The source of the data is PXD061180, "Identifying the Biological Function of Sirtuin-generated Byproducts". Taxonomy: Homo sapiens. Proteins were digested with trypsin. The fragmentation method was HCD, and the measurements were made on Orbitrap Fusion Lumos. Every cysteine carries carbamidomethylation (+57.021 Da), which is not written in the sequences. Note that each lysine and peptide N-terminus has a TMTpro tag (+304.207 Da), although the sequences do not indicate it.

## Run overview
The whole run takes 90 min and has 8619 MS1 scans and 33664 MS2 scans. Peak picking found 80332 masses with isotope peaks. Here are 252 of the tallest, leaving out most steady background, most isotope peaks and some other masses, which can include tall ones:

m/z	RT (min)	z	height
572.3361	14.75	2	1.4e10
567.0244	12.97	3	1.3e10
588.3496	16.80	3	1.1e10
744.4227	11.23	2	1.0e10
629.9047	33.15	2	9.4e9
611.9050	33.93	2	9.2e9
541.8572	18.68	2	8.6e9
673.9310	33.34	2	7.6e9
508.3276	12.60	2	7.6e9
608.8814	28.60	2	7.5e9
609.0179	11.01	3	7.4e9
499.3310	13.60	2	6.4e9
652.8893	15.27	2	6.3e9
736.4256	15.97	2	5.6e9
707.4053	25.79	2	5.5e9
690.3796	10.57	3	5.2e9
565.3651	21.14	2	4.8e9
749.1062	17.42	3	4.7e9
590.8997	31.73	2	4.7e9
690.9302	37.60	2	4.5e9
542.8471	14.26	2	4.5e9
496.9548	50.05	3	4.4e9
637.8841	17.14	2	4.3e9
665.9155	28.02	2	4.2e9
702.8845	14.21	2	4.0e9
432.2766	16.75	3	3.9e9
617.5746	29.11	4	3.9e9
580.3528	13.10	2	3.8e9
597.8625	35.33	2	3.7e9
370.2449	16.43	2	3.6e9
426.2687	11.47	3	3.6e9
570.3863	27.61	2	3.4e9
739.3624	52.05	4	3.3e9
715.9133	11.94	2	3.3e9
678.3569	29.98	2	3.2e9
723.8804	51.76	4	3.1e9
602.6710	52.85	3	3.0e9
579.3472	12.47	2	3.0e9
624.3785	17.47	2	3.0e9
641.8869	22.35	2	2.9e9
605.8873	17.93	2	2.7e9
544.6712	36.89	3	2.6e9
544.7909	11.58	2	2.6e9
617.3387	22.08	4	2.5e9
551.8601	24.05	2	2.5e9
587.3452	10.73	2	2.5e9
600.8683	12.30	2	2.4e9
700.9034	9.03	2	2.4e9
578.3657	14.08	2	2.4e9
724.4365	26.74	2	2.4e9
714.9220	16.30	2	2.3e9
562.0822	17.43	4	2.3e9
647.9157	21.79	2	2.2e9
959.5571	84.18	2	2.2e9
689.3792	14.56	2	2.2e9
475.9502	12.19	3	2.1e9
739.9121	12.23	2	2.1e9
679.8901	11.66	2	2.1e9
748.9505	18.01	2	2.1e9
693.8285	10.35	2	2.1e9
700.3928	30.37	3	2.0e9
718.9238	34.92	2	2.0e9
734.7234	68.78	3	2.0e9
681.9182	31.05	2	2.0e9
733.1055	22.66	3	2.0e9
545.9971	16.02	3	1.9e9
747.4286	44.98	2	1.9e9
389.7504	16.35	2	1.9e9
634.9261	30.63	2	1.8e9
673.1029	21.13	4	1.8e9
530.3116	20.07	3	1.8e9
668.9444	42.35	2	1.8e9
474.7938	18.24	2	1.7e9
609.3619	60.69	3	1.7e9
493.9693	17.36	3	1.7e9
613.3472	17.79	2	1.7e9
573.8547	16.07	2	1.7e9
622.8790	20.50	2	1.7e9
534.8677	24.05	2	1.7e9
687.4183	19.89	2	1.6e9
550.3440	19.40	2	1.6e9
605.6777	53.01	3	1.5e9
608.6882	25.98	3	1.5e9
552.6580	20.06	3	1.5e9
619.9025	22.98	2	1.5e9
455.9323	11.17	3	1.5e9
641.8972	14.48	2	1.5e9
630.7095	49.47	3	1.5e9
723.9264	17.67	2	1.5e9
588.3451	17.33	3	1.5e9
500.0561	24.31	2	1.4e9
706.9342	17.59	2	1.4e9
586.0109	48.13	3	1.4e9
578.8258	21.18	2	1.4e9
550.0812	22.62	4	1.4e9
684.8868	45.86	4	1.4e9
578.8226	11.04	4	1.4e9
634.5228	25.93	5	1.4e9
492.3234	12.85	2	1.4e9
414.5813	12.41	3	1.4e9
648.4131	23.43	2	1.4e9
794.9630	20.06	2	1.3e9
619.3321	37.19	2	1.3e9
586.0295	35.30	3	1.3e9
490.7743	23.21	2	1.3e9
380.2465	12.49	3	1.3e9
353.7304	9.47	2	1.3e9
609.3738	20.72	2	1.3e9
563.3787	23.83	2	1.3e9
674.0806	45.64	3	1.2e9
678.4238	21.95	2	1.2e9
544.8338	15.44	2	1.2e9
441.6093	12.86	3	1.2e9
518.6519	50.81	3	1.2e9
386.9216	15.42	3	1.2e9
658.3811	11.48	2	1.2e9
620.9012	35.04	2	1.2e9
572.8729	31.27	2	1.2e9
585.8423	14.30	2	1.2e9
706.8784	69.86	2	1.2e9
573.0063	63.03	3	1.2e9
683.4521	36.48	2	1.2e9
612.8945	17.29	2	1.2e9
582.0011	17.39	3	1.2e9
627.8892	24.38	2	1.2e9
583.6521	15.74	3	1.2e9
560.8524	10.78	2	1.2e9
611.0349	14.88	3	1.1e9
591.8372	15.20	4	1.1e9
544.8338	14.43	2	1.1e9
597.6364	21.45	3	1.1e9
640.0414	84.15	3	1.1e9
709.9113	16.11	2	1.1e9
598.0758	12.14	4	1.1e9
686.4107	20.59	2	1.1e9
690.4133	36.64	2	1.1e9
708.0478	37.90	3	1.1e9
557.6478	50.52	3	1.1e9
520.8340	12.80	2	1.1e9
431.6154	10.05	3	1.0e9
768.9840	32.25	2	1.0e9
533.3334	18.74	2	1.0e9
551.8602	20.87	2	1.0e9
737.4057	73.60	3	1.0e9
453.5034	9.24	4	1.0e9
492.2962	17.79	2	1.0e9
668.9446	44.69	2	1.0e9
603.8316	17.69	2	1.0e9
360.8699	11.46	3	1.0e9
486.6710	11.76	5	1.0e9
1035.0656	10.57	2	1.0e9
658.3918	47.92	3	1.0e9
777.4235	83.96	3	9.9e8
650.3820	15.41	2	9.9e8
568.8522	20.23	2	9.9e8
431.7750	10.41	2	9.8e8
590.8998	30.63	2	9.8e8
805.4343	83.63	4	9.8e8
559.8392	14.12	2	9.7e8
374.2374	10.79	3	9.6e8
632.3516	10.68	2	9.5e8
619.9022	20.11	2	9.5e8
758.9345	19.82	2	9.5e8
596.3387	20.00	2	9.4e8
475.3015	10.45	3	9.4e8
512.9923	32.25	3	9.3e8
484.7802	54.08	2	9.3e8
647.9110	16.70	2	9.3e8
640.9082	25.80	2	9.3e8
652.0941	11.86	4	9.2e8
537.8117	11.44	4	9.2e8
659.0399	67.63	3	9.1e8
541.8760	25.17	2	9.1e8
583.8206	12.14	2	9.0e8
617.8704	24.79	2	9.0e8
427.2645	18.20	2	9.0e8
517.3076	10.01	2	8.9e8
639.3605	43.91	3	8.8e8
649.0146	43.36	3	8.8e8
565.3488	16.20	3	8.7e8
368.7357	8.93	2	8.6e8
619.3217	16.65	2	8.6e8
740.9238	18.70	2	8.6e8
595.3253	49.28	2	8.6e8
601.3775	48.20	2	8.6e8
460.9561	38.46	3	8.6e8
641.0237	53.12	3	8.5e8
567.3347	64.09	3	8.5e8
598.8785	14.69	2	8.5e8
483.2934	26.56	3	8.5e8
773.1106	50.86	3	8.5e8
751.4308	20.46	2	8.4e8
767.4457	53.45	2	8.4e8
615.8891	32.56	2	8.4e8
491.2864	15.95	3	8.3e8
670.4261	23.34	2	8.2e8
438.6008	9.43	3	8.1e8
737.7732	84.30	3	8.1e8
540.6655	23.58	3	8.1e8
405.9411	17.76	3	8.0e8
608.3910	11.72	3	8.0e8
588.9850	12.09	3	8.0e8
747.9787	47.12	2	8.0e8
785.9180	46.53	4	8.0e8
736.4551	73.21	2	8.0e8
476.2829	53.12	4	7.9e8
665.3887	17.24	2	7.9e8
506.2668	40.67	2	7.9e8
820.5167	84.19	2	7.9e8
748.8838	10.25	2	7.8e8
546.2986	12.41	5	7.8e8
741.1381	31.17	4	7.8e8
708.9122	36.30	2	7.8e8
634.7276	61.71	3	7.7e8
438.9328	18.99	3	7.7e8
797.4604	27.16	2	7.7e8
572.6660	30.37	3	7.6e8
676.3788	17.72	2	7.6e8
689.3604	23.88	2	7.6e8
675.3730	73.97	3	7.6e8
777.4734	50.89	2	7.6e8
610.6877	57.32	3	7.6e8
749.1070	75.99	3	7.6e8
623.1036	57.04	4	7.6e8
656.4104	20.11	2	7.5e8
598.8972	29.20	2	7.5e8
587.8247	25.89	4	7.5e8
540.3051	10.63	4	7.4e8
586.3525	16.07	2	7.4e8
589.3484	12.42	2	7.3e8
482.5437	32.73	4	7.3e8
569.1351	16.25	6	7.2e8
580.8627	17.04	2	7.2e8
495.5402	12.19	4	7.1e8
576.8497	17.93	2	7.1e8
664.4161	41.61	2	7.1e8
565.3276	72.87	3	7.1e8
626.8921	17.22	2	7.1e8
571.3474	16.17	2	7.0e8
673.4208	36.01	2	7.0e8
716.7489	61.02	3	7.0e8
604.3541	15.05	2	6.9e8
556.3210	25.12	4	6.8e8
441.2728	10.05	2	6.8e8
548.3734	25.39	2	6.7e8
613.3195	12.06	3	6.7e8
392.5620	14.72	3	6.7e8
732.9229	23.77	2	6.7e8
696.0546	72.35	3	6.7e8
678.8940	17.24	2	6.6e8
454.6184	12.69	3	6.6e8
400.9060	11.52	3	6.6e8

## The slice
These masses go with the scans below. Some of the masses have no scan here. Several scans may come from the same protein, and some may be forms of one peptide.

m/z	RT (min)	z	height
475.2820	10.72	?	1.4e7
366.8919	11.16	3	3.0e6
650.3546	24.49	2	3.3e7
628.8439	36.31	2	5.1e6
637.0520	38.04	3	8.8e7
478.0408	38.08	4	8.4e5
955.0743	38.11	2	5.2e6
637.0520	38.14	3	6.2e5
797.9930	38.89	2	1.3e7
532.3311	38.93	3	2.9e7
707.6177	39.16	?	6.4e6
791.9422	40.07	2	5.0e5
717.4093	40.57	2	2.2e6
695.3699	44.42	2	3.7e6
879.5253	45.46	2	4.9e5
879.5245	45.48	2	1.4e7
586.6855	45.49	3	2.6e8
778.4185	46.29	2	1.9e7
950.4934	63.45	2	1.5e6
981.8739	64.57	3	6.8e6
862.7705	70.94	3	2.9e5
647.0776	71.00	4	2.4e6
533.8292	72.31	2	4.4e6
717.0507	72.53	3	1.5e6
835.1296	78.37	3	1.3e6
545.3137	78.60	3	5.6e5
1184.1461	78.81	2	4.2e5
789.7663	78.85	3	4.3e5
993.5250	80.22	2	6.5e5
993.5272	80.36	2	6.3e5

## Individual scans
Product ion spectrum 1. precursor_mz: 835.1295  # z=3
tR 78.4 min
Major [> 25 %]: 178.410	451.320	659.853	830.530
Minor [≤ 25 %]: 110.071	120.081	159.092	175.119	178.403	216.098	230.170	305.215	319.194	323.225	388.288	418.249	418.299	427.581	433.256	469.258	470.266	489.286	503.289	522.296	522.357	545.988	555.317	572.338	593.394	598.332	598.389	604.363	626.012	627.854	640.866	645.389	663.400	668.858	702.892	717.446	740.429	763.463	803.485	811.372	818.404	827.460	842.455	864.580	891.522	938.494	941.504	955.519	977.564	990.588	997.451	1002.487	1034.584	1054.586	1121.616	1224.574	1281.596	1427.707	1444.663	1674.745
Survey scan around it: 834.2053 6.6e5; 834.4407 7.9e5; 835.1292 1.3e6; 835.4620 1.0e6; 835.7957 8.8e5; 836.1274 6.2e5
Fragment annotation: 305.215 is cleaved tag | 451.320 is y1 | 469.258 is y6-H2O++ | 522.357 is y2 | 593.394 is y3 | 604.363 is b3 | 717.446 is b4 | 740.429 is y4 | 763.463 is y5-CH4SO | 827.460 is y5 | 830.530 is b5 | 891.522 is y6-CH4SO | 938.494 is y6-NH3 | 941.504 is y15-H2O++ | 955.519 is y6 | 977.564 is b6 | 990.588 is y7-CH4SO | 1034.584 is b7 | 1054.586 is y7 | 1121.616 is b8
Suggested sequence: ALDLLM[Oxidation]GSNTIVQSM[Oxidation]AAK (prob. 99%)

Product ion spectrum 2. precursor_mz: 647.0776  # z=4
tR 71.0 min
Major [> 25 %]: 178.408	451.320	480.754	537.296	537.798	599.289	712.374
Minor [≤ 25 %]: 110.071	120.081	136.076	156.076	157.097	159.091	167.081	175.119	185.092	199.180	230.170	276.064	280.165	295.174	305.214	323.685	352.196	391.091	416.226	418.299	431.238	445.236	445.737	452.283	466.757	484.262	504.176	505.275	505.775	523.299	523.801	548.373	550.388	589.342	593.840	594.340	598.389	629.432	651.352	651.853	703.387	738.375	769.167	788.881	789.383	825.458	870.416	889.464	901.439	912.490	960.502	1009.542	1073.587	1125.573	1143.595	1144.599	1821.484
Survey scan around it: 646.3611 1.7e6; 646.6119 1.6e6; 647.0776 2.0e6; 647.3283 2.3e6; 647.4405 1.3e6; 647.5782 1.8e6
Fragment annotation: 110.071 is Imm-H | 120.081 is Imm-F | 157.097 is internal PS-CO | 159.091 is Imm-W | 167.081 is internal PS-H2O | 175.119 is y1 | 185.092 is internal PS | 276.064 is internal DC | 295.174 is b2++ | 305.214 is cleaved tag | 323.685 is b3++ | 352.196 is b4++ | 391.091 is internal DCD | 445.236 is b5++ | 445.737 is b5++ isotope | 452.283 is b1 | 480.754 is b6++ | 484.262 is y4 | 504.176 is internal IDCD | 505.275 is y9++ | 505.775 is y9++ isotope | 537.296 is b7++ | 537.798 is b7++ isotope | 589.342 is b2 | 593.840 is b8++ | 599.289 is y5 | 651.352 is b9++ | 651.853 is b9++ isotope | 703.387 is b4 | 712.374 is y6 | 788.881 is b11++ | 825.458 is y7 | 889.464 is b5 | 912.490 is y8 | 960.502 is b6 | 1009.542 is y9 | 1073.587 is b7
Suggested sequence: FHGGWALIDCDPSLIDATHR (prob. 99%)

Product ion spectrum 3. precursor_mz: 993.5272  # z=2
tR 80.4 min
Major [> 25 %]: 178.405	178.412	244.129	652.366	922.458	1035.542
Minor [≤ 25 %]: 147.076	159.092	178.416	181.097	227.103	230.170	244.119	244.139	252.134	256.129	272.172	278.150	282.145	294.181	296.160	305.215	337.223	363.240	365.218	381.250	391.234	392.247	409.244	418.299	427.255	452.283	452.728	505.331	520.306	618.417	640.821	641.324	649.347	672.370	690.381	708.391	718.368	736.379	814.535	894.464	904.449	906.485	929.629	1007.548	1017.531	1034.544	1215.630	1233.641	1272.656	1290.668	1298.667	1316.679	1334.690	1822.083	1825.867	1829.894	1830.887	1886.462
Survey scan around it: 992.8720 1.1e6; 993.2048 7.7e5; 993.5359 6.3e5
Fragment annotation: 147.076 is y1 | 159.092 is Imm-W | 227.103 is y2-NH3 | 244.129 is y2 | 278.150 is internal TPP-H2O | 296.160 is internal TPP | 305.215 is cleaved tag | 392.247 is b1 | 409.244 is internal PPTI | 520.306 is b3 | 649.347 is b4 | 652.366 is y6 | 718.368 is b5-H2O | 736.379 is b5 | 894.464 is a6 | 904.449 is b6-H2O | 922.458 is b6 | 1007.548 is a7 | 1017.531 is b7-H2O | 1035.542 is b7 | 1215.630 is b9-H2O | 1233.641 is b9 | 1316.679 is b10-H2O | 1334.690 is b10
Suggested sequence: SGAESWLPTTPPTIPQ (prob. 99%)

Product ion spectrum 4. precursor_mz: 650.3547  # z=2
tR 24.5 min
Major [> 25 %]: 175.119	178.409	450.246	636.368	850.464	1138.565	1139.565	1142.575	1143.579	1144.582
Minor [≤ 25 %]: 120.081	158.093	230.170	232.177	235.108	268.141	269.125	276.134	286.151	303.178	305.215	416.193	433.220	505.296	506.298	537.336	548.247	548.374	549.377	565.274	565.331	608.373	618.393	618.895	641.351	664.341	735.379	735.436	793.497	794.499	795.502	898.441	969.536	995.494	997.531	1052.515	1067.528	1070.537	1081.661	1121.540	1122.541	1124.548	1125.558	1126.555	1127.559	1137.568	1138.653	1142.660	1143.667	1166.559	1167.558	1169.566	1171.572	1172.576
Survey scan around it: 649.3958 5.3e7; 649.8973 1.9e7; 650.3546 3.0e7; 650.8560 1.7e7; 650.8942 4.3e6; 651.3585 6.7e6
Fragment annotation: 120.081 is Imm-F | 158.093 is y1-NH3 | 175.119 is y1 | 286.151 is y2-NH3 | 303.178 is y2 | 305.215 is cleaved tag | 433.220 is y3-NH3 | 450.246 is y3 | 537.336 is a2 | 548.247 is y4-NH3 | 565.274 is y4 | 565.331 is b2 | 608.373 is a3 | 636.368 is b3 | 641.351 is prec-H2O++ | 664.341 is y5 | 735.379 is y6 | 735.436 is b4 | 850.464 is b5 | 898.441 is y7 | 969.536 is a6 | 997.531 is b6
Suggested sequence: PYAVDFQR (prob. 99%)

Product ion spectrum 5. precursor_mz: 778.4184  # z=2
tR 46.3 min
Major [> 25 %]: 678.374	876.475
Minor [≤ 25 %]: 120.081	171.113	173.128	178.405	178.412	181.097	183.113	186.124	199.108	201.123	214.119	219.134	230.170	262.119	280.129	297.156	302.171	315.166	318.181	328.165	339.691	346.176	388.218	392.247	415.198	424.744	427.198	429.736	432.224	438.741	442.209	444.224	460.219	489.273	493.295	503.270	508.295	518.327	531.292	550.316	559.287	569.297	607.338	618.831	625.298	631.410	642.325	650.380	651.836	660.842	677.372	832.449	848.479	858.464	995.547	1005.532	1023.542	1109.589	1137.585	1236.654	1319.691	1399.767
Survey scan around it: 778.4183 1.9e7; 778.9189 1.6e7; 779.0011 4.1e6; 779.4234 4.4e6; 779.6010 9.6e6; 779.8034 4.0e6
Fragment annotation: 120.081 is Imm-F | 171.113 is internal PT-CO | 181.097 is internal PT-H2O | 186.124 is internal NV-CO | 199.108 is internal PT | 201.123 is y2-H2O | 214.119 is internal NV | 219.134 is y2 | 262.119 is internal FN | 297.156 is internal NVT-H2O | 302.171 is y3-H2O | 315.166 is internal NVT | 328.165 is internal PTF-H2O | 346.176 is internal PTF | 392.247 is b1 | 460.219 is internal PTFN | 493.295 is b2 | 550.316 is b3 | 559.287 is internal PTFNV | 607.338 is b4 | 650.380 is a5 | 678.374 is b5 | 848.479 is a7 | 858.464 is b7-H2O | 876.475 is b7 | 995.547 is a8 | 1005.532 is b8-H2O | 1023.542 is b8 | 1109.589 is a9 | 1137.585 is b9 | 1236.654 is b10 | 1319.691 is b11-H2O
Suggested sequence: STGGAPTFNVTVT (prob. 99%)

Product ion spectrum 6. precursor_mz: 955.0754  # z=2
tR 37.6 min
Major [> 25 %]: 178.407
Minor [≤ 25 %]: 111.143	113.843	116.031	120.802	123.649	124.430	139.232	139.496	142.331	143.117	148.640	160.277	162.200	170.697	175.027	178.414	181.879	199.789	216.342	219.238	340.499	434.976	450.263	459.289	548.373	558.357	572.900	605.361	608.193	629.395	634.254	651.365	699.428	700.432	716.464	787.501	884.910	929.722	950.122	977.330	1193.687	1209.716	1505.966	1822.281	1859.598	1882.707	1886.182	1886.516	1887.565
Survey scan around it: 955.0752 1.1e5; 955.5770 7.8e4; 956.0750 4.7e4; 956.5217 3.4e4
Fragment annotation: 459.289 is b2 | 548.373 is y2 | 558.357 is b3 | 605.361 is y9++ | 629.395 is b4 | 700.432 is b5 | 716.464 is y4 | 787.501 is y5 | 1193.687 is b10 | 1209.716 is y9
Suggested sequence: PGVAAPPEVAPAPK (prob. 99%)

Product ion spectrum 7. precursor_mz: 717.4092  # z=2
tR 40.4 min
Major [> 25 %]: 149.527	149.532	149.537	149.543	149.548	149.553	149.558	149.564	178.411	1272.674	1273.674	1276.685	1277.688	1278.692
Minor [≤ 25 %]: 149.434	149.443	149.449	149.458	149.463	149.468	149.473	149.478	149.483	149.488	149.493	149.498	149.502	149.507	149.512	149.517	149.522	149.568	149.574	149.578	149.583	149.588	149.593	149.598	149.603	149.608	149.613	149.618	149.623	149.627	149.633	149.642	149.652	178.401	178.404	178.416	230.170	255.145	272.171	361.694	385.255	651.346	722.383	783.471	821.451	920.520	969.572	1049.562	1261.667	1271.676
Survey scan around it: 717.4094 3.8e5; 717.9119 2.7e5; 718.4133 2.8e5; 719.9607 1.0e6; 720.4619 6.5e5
Fragment annotation: 255.145 is y2-NH3 | 272.171 is y2 | 385.255 is y3 | 651.346 is b3 | 722.383 is b4 | 783.471 is y7 | 821.451 is b5 | 920.520 is b6 | 969.572 is y9 | 1049.562 is b7
Suggested sequence: CSVAVVELPR (prob. 90%)

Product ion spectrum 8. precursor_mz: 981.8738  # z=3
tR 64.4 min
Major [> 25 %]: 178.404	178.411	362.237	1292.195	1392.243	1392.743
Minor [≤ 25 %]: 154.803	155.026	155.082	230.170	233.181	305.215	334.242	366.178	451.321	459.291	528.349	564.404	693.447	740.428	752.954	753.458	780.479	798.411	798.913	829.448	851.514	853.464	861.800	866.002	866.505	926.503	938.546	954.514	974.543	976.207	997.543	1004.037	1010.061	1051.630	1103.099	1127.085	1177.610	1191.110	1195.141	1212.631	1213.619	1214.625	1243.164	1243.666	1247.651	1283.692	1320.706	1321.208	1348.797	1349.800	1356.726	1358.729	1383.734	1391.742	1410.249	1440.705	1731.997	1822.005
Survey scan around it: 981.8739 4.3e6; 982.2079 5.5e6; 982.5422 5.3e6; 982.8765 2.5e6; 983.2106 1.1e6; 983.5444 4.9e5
Fragment annotation: 305.215 is cleaved tag | 334.242 is a1 | 362.237 is b1 | 451.321 is y1 | 459.291 is b2 | 528.349 is a3 | 564.404 is y2 | 693.447 is y3 | 740.428 is b5 | 752.954 is y11++ | 753.458 is y11++ isotope | 780.479 is y4 | 798.411 is b12++ | 798.913 is b12++ isotope | 851.514 is y5 | 866.002 is y13++ | 866.505 is y13++ isotope | 926.503 is b6 | 938.546 is y6 | 976.207 is prec-NH3+++ | 997.543 is b7 | 1051.630 is y7 | 1213.619 is b9 | 1214.625 is b9 isotope | 1243.164 is y20++ | 1348.797 is y10
Suggested sequence: GPPPSWASEPERPSILSASELK (prob. 99%)

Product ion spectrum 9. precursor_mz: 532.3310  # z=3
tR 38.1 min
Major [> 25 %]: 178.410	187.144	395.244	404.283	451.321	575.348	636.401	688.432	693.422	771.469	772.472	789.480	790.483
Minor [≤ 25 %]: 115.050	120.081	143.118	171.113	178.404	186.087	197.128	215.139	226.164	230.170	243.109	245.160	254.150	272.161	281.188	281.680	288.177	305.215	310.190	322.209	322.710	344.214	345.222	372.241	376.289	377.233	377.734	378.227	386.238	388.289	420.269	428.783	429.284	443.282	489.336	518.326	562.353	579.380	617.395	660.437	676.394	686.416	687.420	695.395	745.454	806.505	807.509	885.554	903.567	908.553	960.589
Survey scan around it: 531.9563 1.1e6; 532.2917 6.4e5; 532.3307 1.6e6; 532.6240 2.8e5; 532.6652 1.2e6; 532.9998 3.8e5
Fragment annotation: 115.050 is internal GG | 143.118 is internal GL-CO | 171.113 is internal GL | 186.087 is internal GQ | 187.144 is internal LT-CO | 197.128 is internal LT-H2O | 215.139 is internal LT | 226.164 is y1++ | 243.109 is internal GGQ | 254.150 is internal GLT-H2O | 272.161 is internal GLT | 281.680 is y2-NH3++ | 305.215 is cleaved tag | 310.190 is y3-NH3++ | 376.289 is a1 | 395.244 is y5-NH3++ | 404.283 is b1 | 451.321 is y1 | 518.326 is b2 | 562.353 is y2-NH3 | 575.348 is b3 | 579.380 is y2 | 636.401 is y3 | 660.437 is a4 | 676.394 is y4-NH3 | 688.432 is b4 | 693.422 is y4 | 771.469 is b5-H2O | 789.480 is b5 | 806.505 is y5
Suggested sequence: VNGLTLGGQK (prob. 99%)

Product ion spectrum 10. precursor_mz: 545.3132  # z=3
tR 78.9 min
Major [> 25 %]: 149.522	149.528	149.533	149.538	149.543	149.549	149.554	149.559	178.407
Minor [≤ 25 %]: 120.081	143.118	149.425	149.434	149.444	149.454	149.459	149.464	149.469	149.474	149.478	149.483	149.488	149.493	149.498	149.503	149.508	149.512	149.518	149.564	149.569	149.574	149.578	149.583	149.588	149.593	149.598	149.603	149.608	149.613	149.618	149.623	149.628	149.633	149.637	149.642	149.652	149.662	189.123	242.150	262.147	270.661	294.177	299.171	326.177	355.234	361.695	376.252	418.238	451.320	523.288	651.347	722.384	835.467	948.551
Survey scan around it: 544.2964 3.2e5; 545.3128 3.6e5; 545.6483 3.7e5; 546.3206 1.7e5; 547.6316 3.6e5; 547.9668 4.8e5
Fragment annotation: 189.123 is y2 | 299.171 is y3-H2O | 376.252 is b1 | 523.288 is b2 | 651.347 is b3 | 722.384 is b4 | 835.467 is b5 | 948.551 is b6
Suggested sequence: AM[Oxidation]QALLQIQQGL (prob. 90%)

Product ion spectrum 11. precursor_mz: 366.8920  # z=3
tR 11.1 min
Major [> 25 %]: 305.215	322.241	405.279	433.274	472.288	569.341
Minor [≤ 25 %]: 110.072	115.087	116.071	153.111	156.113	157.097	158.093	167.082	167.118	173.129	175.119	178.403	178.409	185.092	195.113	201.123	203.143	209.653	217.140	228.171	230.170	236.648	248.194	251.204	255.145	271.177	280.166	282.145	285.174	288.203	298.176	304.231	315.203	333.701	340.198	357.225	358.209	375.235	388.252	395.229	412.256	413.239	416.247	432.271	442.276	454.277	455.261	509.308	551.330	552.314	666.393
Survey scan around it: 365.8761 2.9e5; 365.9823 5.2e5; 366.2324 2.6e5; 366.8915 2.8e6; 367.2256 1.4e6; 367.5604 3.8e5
Fragment annotation: 157.097 is internal PS-CO | 158.093 is y1-NH3 | 167.082 is internal PS-H2O | 167.118 is internal PP-CO | 173.129 is internal SI-CO | 175.119 is y1 | 185.092 is internal PS | 195.113 is internal PP | 201.123 is internal SI | 236.648 is y4++ | 271.177 is y2-NH3 | 280.166 is internal PSI-H2O | 282.145 is internal PPS | 285.174 is y5++ | 288.203 is y2 | 298.176 is internal PSI | 305.215 is cleaved tag | 333.701 is y6++ | 357.225 is y3-H2O | 358.209 is y3-NH3 | 375.235 is y3 | 395.229 is internal PPSI | 405.279 is a1 | 433.274 is b1 | 454.277 is y4-H2O | 455.261 is y4-NH3 | 472.288 is y4 | 551.330 is y5-H2O | 552.314 is y5-NH3 | 569.341 is y5 | 666.393 is y6
Suggested sequence: QPPPSIR (prob. 99%)

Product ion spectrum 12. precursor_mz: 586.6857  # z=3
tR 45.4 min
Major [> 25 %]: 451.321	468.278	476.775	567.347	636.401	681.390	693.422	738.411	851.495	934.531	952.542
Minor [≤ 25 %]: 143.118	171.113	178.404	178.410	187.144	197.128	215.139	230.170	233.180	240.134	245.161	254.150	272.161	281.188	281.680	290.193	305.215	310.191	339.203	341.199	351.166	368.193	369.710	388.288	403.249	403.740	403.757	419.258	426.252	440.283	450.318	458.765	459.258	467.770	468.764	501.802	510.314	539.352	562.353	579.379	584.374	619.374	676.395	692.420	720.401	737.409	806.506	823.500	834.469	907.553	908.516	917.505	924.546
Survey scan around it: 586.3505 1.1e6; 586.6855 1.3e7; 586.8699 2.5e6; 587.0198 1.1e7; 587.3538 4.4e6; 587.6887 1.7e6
Against scan 9, the neutral mass is about 163.06 Da heavier. The peaks in common include scan 9's y1, y2, y3, y4 and y5. Shifted by that mass: scan 9's b1 to 567.347 (b2 here), b2 to 681.390 (b3 here), b3 to 738.411 (b4 here), b4 to 851.495 (b5 here), b5 to 952.542 (b6 here).
Fragment annotation: 143.118 is internal GL-CO | 171.113 is internal GL | 187.144 is internal LT-CO | 197.128 is internal LT-H2O | 215.139 is internal LT | 254.150 is internal GLT-H2O | 272.161 is internal GLT | 281.680 is y2-NH3++ | 290.193 is y2++ | 305.215 is cleaved tag | 310.191 is y3-NH3++ | 403.757 is y5++ | 440.283 is a1 | 451.321 is y1 | 468.278 is b1 | 539.352 is a2 | 562.353 is y2-NH3 | 567.347 is b2 | 579.379 is y2 | 619.374 is y3-NH3 | 636.401 is y3 | 676.395 is y4-NH3 | 681.390 is b3 | 693.422 is y4 | 720.401 is b4-H2O | 738.411 is b4 | 806.506 is y5 | 823.500 is a5 | 834.469 is b5-NH3 | 851.495 is b5 | 907.553 is y6 | 924.546 is a6 | 934.531 is b6-H2O | 952.542 is b6
Suggested sequence: YVNGLTLGGQK (prob. 99%)

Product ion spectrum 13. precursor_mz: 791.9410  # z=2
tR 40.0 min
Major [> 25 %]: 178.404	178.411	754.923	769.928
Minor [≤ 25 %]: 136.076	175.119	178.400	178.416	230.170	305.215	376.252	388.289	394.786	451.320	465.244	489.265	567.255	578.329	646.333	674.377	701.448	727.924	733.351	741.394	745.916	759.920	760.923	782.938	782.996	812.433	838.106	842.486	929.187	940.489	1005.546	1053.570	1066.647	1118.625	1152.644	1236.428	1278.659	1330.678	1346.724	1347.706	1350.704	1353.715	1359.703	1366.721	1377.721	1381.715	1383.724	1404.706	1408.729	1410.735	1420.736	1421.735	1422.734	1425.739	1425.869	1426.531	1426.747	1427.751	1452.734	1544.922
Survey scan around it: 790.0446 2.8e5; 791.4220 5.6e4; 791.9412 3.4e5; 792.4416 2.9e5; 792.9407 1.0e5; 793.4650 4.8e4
Fragment annotation: 136.076 is Imm-Y | 175.119 is y1 | 305.215 is cleaved tag | 465.244 is b1 | 578.329 is b2 | 741.394 is b3 | 782.938 is prec-H2O++ | 812.433 is b4 | 842.486 is y7 | 940.489 is b5 | 1005.546 is y8 | 1053.570 is b6 | 1118.625 is y9 | 1152.644 is b7
Suggested sequence: CLYAQLVQQR (prob. 90%)

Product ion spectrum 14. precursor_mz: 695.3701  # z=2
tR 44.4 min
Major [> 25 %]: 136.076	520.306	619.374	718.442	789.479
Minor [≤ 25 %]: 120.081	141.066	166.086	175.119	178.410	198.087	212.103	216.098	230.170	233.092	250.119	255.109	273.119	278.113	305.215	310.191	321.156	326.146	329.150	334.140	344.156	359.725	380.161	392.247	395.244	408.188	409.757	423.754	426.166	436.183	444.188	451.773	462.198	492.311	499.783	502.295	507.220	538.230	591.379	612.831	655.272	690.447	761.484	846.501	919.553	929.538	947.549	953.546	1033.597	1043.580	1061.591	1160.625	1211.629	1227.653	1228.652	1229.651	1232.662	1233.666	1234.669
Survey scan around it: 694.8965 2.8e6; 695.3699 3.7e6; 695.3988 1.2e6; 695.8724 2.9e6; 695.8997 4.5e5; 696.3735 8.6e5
Fragment annotation: 120.081 is Imm-F | 136.076 is Imm-Y | 166.086 is y1 | 198.087 is internal TN-H2O | 216.098 is internal TN | 250.119 is internal NY-CO | 255.109 is internal GTN-H2O | 273.119 is internal GTN | 278.113 is internal NY | 305.215 is cleaved tag | 329.150 is y2 | 344.156 is internal AGTN | 392.247 is b1 | 426.166 is y3-NH3 | 436.183 is internal GTNY | 492.311 is a2 | 502.295 is b2-H2O | 520.306 is b2 | 591.379 is a3 | 619.374 is b3 | 655.272 is y6-NH3 | 690.447 is a4 | 718.442 is b4 | 761.484 is a5 | 789.479 is b5 | 846.501 is b6 | 919.553 is a7 | 929.538 is b7-H2O | 947.549 is b7 | 1033.597 is a8 | 1043.580 is b8-H2O | 1061.591 is b8
Suggested sequence: SQVVAGTNYF (prob. 99%)

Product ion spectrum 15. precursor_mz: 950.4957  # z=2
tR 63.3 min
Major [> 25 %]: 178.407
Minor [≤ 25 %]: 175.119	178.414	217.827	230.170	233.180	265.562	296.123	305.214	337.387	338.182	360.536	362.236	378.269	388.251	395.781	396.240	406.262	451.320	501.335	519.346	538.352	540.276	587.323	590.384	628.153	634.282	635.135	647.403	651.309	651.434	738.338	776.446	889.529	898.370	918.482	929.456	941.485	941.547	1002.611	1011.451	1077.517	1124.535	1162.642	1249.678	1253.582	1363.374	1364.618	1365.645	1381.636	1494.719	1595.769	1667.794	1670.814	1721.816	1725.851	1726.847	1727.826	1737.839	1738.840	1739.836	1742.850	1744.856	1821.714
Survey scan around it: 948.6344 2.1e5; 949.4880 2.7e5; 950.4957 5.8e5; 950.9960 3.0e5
Fragment annotation: 175.119 is y1 | 305.214 is cleaved tag | 338.182 is y2 | 378.269 is a1 | 406.262 is b1 | 501.335 is b2-H2O | 519.346 is b2 | 634.282 is y5-NH3 | 647.403 is b3 | 651.309 is y5 | 738.338 is y6 | 776.446 is b4 | 889.529 is b5 | 898.370 is y7 | 941.485 is prec-H2O++ | 1002.611 is b6 | 1011.451 is y8 | 1124.535 is y9 | 1162.642 is b7 | 1249.678 is b8 | 1253.582 is y10 | 1364.618 is y11-NH3 | 1381.636 is y11 | 1494.719 is y12 | 1725.851 is b12 | 1726.847 is b12 isotope
Suggested sequence: TIQELLCSPSEYR (prob. 99%)

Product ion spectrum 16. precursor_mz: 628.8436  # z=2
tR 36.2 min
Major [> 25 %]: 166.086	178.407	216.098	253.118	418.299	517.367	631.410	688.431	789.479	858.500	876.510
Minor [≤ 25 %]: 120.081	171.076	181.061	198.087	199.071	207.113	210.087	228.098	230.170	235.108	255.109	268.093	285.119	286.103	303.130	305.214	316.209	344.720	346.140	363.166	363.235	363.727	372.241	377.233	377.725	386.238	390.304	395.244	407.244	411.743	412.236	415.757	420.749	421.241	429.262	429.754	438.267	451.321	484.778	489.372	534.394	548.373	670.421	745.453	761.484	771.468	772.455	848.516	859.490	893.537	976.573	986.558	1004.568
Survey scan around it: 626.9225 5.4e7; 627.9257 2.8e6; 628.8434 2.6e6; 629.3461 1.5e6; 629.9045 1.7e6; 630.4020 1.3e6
Fragment annotation: 120.081 is Imm-F | 166.086 is y1 | 198.087 is internal SQ-H2O | 216.098 is internal SQ | 235.108 is y2-H2O | 253.118 is y2 | 285.119 is internal SQS-H2O | 303.130 is internal SQS | 305.214 is cleaved tag | 363.166 is y3-H2O | 390.304 is a1 | 418.299 is b1 | 489.372 is a2 | 517.367 is b2 | 631.410 is b3 | 670.421 is b4-H2O | 688.431 is b4 | 761.484 is a5 | 771.468 is b5-H2O | 772.455 is b5-NH3 | 789.479 is b5 | 848.516 is a6 | 858.500 is b6-H2O | 859.490 is b6-NH3 | 876.510 is b6 | 976.573 is a7 | 986.558 is b7-H2O | 1004.568 is b7
Suggested sequence: LVNGTSQSF (prob. 99%)

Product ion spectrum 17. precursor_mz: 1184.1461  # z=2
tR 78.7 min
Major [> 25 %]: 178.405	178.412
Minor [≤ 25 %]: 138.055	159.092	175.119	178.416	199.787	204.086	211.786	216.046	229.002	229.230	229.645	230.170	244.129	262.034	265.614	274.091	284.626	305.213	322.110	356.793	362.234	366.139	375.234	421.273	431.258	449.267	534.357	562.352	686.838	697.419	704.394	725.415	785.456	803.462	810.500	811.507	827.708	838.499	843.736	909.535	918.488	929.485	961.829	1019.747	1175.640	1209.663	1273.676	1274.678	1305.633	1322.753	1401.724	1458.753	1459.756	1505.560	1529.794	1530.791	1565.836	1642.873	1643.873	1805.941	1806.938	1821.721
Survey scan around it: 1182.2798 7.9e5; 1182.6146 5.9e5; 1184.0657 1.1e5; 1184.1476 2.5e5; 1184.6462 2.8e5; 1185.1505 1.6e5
Fragment annotation: 175.119 is y1 | 305.213 is cleaved tag | 362.234 is b1 | 375.234 is y3 | 421.273 is a2 | 431.258 is b2-H2O | 449.267 is b2 | 534.357 is a3 | 562.352 is b3 | 697.419 is a4 | 704.394 is y6 | 725.415 is b4 | 785.456 is y7-H2O | 803.462 is y7 | 810.500 is a5 | 838.499 is b5 | 909.535 is b6 | 918.488 is y8 | 1175.640 is prec-NH3++ | 1273.676 is y11 | 1274.678 is y11 isotope | 1401.724 is y12 | 1458.753 is y13 | 1459.756 is y13 isotope | 1529.794 is y14 | 1530.791 is y14 isotope | 1642.873 is y15 | 1643.873 is y15 isotope | 1805.941 is y16
Suggested sequence: GSIYLAGQNIQDVSLESLR (prob. 99%)

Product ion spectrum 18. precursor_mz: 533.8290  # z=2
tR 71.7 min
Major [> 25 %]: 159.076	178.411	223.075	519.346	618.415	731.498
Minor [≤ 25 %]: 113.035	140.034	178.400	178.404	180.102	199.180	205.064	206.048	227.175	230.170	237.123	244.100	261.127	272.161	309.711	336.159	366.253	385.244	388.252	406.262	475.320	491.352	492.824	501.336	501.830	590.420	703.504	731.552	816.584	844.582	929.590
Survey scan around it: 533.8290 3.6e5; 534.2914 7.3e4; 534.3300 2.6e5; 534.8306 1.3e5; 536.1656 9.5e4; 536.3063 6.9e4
Fragment annotation: 159.076 is y2-CH4SO | 199.180 is internal LL-CO | 205.064 is y2-H2O | 223.075 is y2 | 227.175 is internal LL | 261.127 is internal LM[Oxidation] | 272.161 is y3-CH4SO | 336.159 is y3 | 385.244 is y4-CH4SO | 406.262 is b1 | 491.352 is a2 | 501.336 is b2-H2O | 501.830 is prec-CH4SO++ | 519.346 is b2 | 590.420 is a3 | 618.415 is b3 | 703.504 is a4 | 731.498 is b4 | 816.584 is a5 | 844.582 is b5
Suggested sequence: TLVLLM[Oxidation]G (prob. 99%)

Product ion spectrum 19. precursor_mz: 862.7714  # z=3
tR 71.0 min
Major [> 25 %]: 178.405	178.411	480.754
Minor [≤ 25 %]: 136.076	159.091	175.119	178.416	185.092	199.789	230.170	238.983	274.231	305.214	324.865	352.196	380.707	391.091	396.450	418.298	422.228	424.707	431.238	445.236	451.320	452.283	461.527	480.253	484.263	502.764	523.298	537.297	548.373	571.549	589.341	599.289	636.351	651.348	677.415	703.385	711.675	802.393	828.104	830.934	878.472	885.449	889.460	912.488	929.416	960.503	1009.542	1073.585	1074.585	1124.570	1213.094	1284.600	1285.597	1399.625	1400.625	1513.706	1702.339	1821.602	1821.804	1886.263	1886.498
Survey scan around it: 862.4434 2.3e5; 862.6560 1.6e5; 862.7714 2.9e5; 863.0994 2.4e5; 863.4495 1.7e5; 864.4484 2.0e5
Fragment annotation: 159.091 is Imm-W | 175.119 is y1 | 305.214 is cleaved tag | 352.196 is b4++ | 391.091 is internal DCD | 445.236 is b5++ | 452.283 is b1 | 480.754 is b6++ | 484.263 is y4 | 537.297 is b7++ | 589.341 is b2 | 599.289 is y5 | 651.348 is b9++ | 703.385 is b4 | 889.460 is b5 | 912.488 is y8 | 960.503 is b6 | 1009.542 is y9 | 1073.585 is b7 | 1074.585 is b7 isotope | 1124.570 is y10 | 1284.600 is y11 | 1285.597 is y11 isotope | 1399.625 is y12 | 1400.625 is y12 isotope
Suggested sequence: FHGGWALIDCDPSLIDATHR via the M+1 peak (prob. 99%)

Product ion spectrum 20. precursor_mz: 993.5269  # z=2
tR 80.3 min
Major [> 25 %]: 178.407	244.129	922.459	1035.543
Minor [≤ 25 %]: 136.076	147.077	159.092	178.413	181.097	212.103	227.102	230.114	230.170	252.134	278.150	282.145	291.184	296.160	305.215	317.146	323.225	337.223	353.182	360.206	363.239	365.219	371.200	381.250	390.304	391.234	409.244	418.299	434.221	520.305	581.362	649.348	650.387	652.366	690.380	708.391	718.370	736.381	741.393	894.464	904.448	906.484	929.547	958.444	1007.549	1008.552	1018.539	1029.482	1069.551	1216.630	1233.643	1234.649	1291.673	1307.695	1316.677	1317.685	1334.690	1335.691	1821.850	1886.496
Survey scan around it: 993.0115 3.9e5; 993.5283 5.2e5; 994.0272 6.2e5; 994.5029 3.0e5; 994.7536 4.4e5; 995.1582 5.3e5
Same precursor as scan 3 and at about the same time. Recurring here: that scan's b5, b6, b7, b9, b10, y1, y2 and y6.
Fragment annotation: 147.077 is y1 | 159.092 is Imm-W | 227.102 is y2-NH3 | 244.129 is y2 | 278.150 is internal TPP-H2O | 296.160 is internal TPP | 305.215 is cleaved tag | 409.244 is internal PPTI | 520.305 is b3 | 649.348 is b4 | 652.366 is y6 | 718.370 is b5-H2O | 736.381 is b5 | 894.464 is a6 | 904.448 is b6-H2O | 922.459 is b6 | 1007.549 is a7 | 1008.552 is a7 isotope | 1035.543 is b7 | 1233.643 is b9 | 1234.649 is b9 isotope | 1316.677 is b10-H2O | 1317.685 is b10-H2O isotope | 1334.690 is b10
Suggested sequence: SGAESWLPTTPPTIPQ (prob. 99%)

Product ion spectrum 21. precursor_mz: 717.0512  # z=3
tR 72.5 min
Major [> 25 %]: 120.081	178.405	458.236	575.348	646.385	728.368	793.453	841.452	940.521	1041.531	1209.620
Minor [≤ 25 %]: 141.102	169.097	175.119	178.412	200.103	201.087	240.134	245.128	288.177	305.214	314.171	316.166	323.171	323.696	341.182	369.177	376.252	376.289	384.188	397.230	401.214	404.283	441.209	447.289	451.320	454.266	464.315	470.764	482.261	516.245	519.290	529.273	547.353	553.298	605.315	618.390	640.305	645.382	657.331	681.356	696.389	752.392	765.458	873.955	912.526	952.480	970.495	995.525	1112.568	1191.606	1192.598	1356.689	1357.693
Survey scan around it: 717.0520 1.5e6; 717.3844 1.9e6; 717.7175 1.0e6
Fragment annotation: 120.081 is Imm-F | 141.102 is internal PA-CO | 169.097 is internal PA | 175.119 is y1 | 200.103 is internal AQ | 201.087 is internal AE | 240.134 is internal PAA | 245.128 is internal FP | 305.214 is cleaved tag | 314.171 is internal AEL | 316.166 is internal FPA | 369.177 is internal PAAE | 376.252 is b1 | 384.188 is y3-NH3 | 401.214 is y3 | 441.209 is y4-NH3 | 447.289 is b2 | 458.236 is y4 | 482.261 is internal PAAEL | 529.273 is y5 | 547.353 is a3 | 553.298 is internal PAAELA | 575.348 is b3 | 605.315 is y12++ | 618.390 is a4 | 640.305 is y6-NH3 | 646.385 is b4 | 657.331 is y6 | 728.368 is y7 | 765.458 is a5 | 793.453 is b5 | 841.452 is y8 | 912.526 is a6 | 940.521 is b6 | 952.480 is y9-H2O | 970.495 is y9 | 1041.531 is y10 | 1112.568 is y11 | 1191.606 is y12-H2O | 1192.598 is y12-NH3 | 1209.620 is y12 | 1356.689 is y13 | 1357.693 is y13 isotope
Suggested sequence: AAQAFFPAAELAQAGPER (prob. 99%)

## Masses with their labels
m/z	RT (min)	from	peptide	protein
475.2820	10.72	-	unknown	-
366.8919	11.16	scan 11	QPPPSIR	PRRC2C
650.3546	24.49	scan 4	PYAVDFQR	GBE1
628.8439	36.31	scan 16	LVNGTSQSF	PTK2
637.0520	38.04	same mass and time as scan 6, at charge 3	PGVAAPPEVAPAPK	PRRC2C
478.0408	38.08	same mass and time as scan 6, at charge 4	PGVAAPPEVAPAPK	PRRC2C
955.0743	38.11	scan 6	PGVAAPPEVAPAPK	PRRC2C
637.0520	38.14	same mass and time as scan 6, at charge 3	PGVAAPPEVAPAPK	PRRC2C
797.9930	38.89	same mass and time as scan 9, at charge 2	VNGLTLGGQK	PFN1
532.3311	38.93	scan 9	VNGLTLGGQK	PFN1
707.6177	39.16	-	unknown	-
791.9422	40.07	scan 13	CLYAQLVQQR	ECD
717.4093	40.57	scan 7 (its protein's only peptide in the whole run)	CSVAVVELPR	LRP11 (rests on one peptide)
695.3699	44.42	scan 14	SQVVAGTNYF	CSTB
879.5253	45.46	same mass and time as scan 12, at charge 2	YVNGLTLGGQK	PFN1
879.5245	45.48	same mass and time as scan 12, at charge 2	YVNGLTLGGQK	PFN1
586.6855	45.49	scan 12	YVNGLTLGGQK	PFN1
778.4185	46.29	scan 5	STGGAPTFNVTVT	PFN1
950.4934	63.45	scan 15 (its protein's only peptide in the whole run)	TIQELLCSPSEYR	HAUS7 (rests on one peptide)
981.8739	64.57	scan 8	GPPPSWASEPERPSILSASELK	PRRC2C
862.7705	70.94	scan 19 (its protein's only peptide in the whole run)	FHGGWALIDCDPSLIDATHR via the M+1 peak	INPP5F (rests on one peptide)
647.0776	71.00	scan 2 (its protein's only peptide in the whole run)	FHGGWALIDCDPSLIDATHR	INPP5F (rests on one peptide)
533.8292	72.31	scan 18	TLVLLM[Oxidation]G	PFN1
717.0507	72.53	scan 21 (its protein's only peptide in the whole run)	AAQAFFPAAELAQAGPER	SCRIB (rests on one peptide)
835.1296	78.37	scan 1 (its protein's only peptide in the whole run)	ALDLLM[Oxidation]GSNTIVQSM[Oxidation]AAK	GCAT (rests on one peptide)
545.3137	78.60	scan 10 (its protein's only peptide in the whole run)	AM[Oxidation]QALLQIQQGL	UBQLN4 (or a close relative) (rests on one peptide)
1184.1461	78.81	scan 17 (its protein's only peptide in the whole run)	GSIYLAGQNIQDVSLESLR	ABCB7 (rests on one peptide)
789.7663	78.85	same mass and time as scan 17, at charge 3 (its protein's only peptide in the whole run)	GSIYLAGQNIQDVSLESLR	ABCB7 (rests on one peptide)
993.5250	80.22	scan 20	SGAESWLPTTPPTIPQ	ECD
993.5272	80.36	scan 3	SGAESWLPTTPPTIPQ	ECD

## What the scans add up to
- Scans 3, 13 and 20: 2 peptides of Protein ecdysoneless homolog (ECD, O95905). These scans cover residues 154-169 and 267-276 of its 644 residues.
- Scans 5, 9, 12 and 18: 4 peptides of Profilin-1 (PFN1, P07737). These scans cover residues 60-70, 92-104 and 109-115 of its 140 residues.
- Scans 6, 8 and 11: 3 peptides of Protein PRRC2C (PRRC2C, Q9Y520). These scans cover residues 106-119, 282-303 and 1953-1959 of its 2896 residues.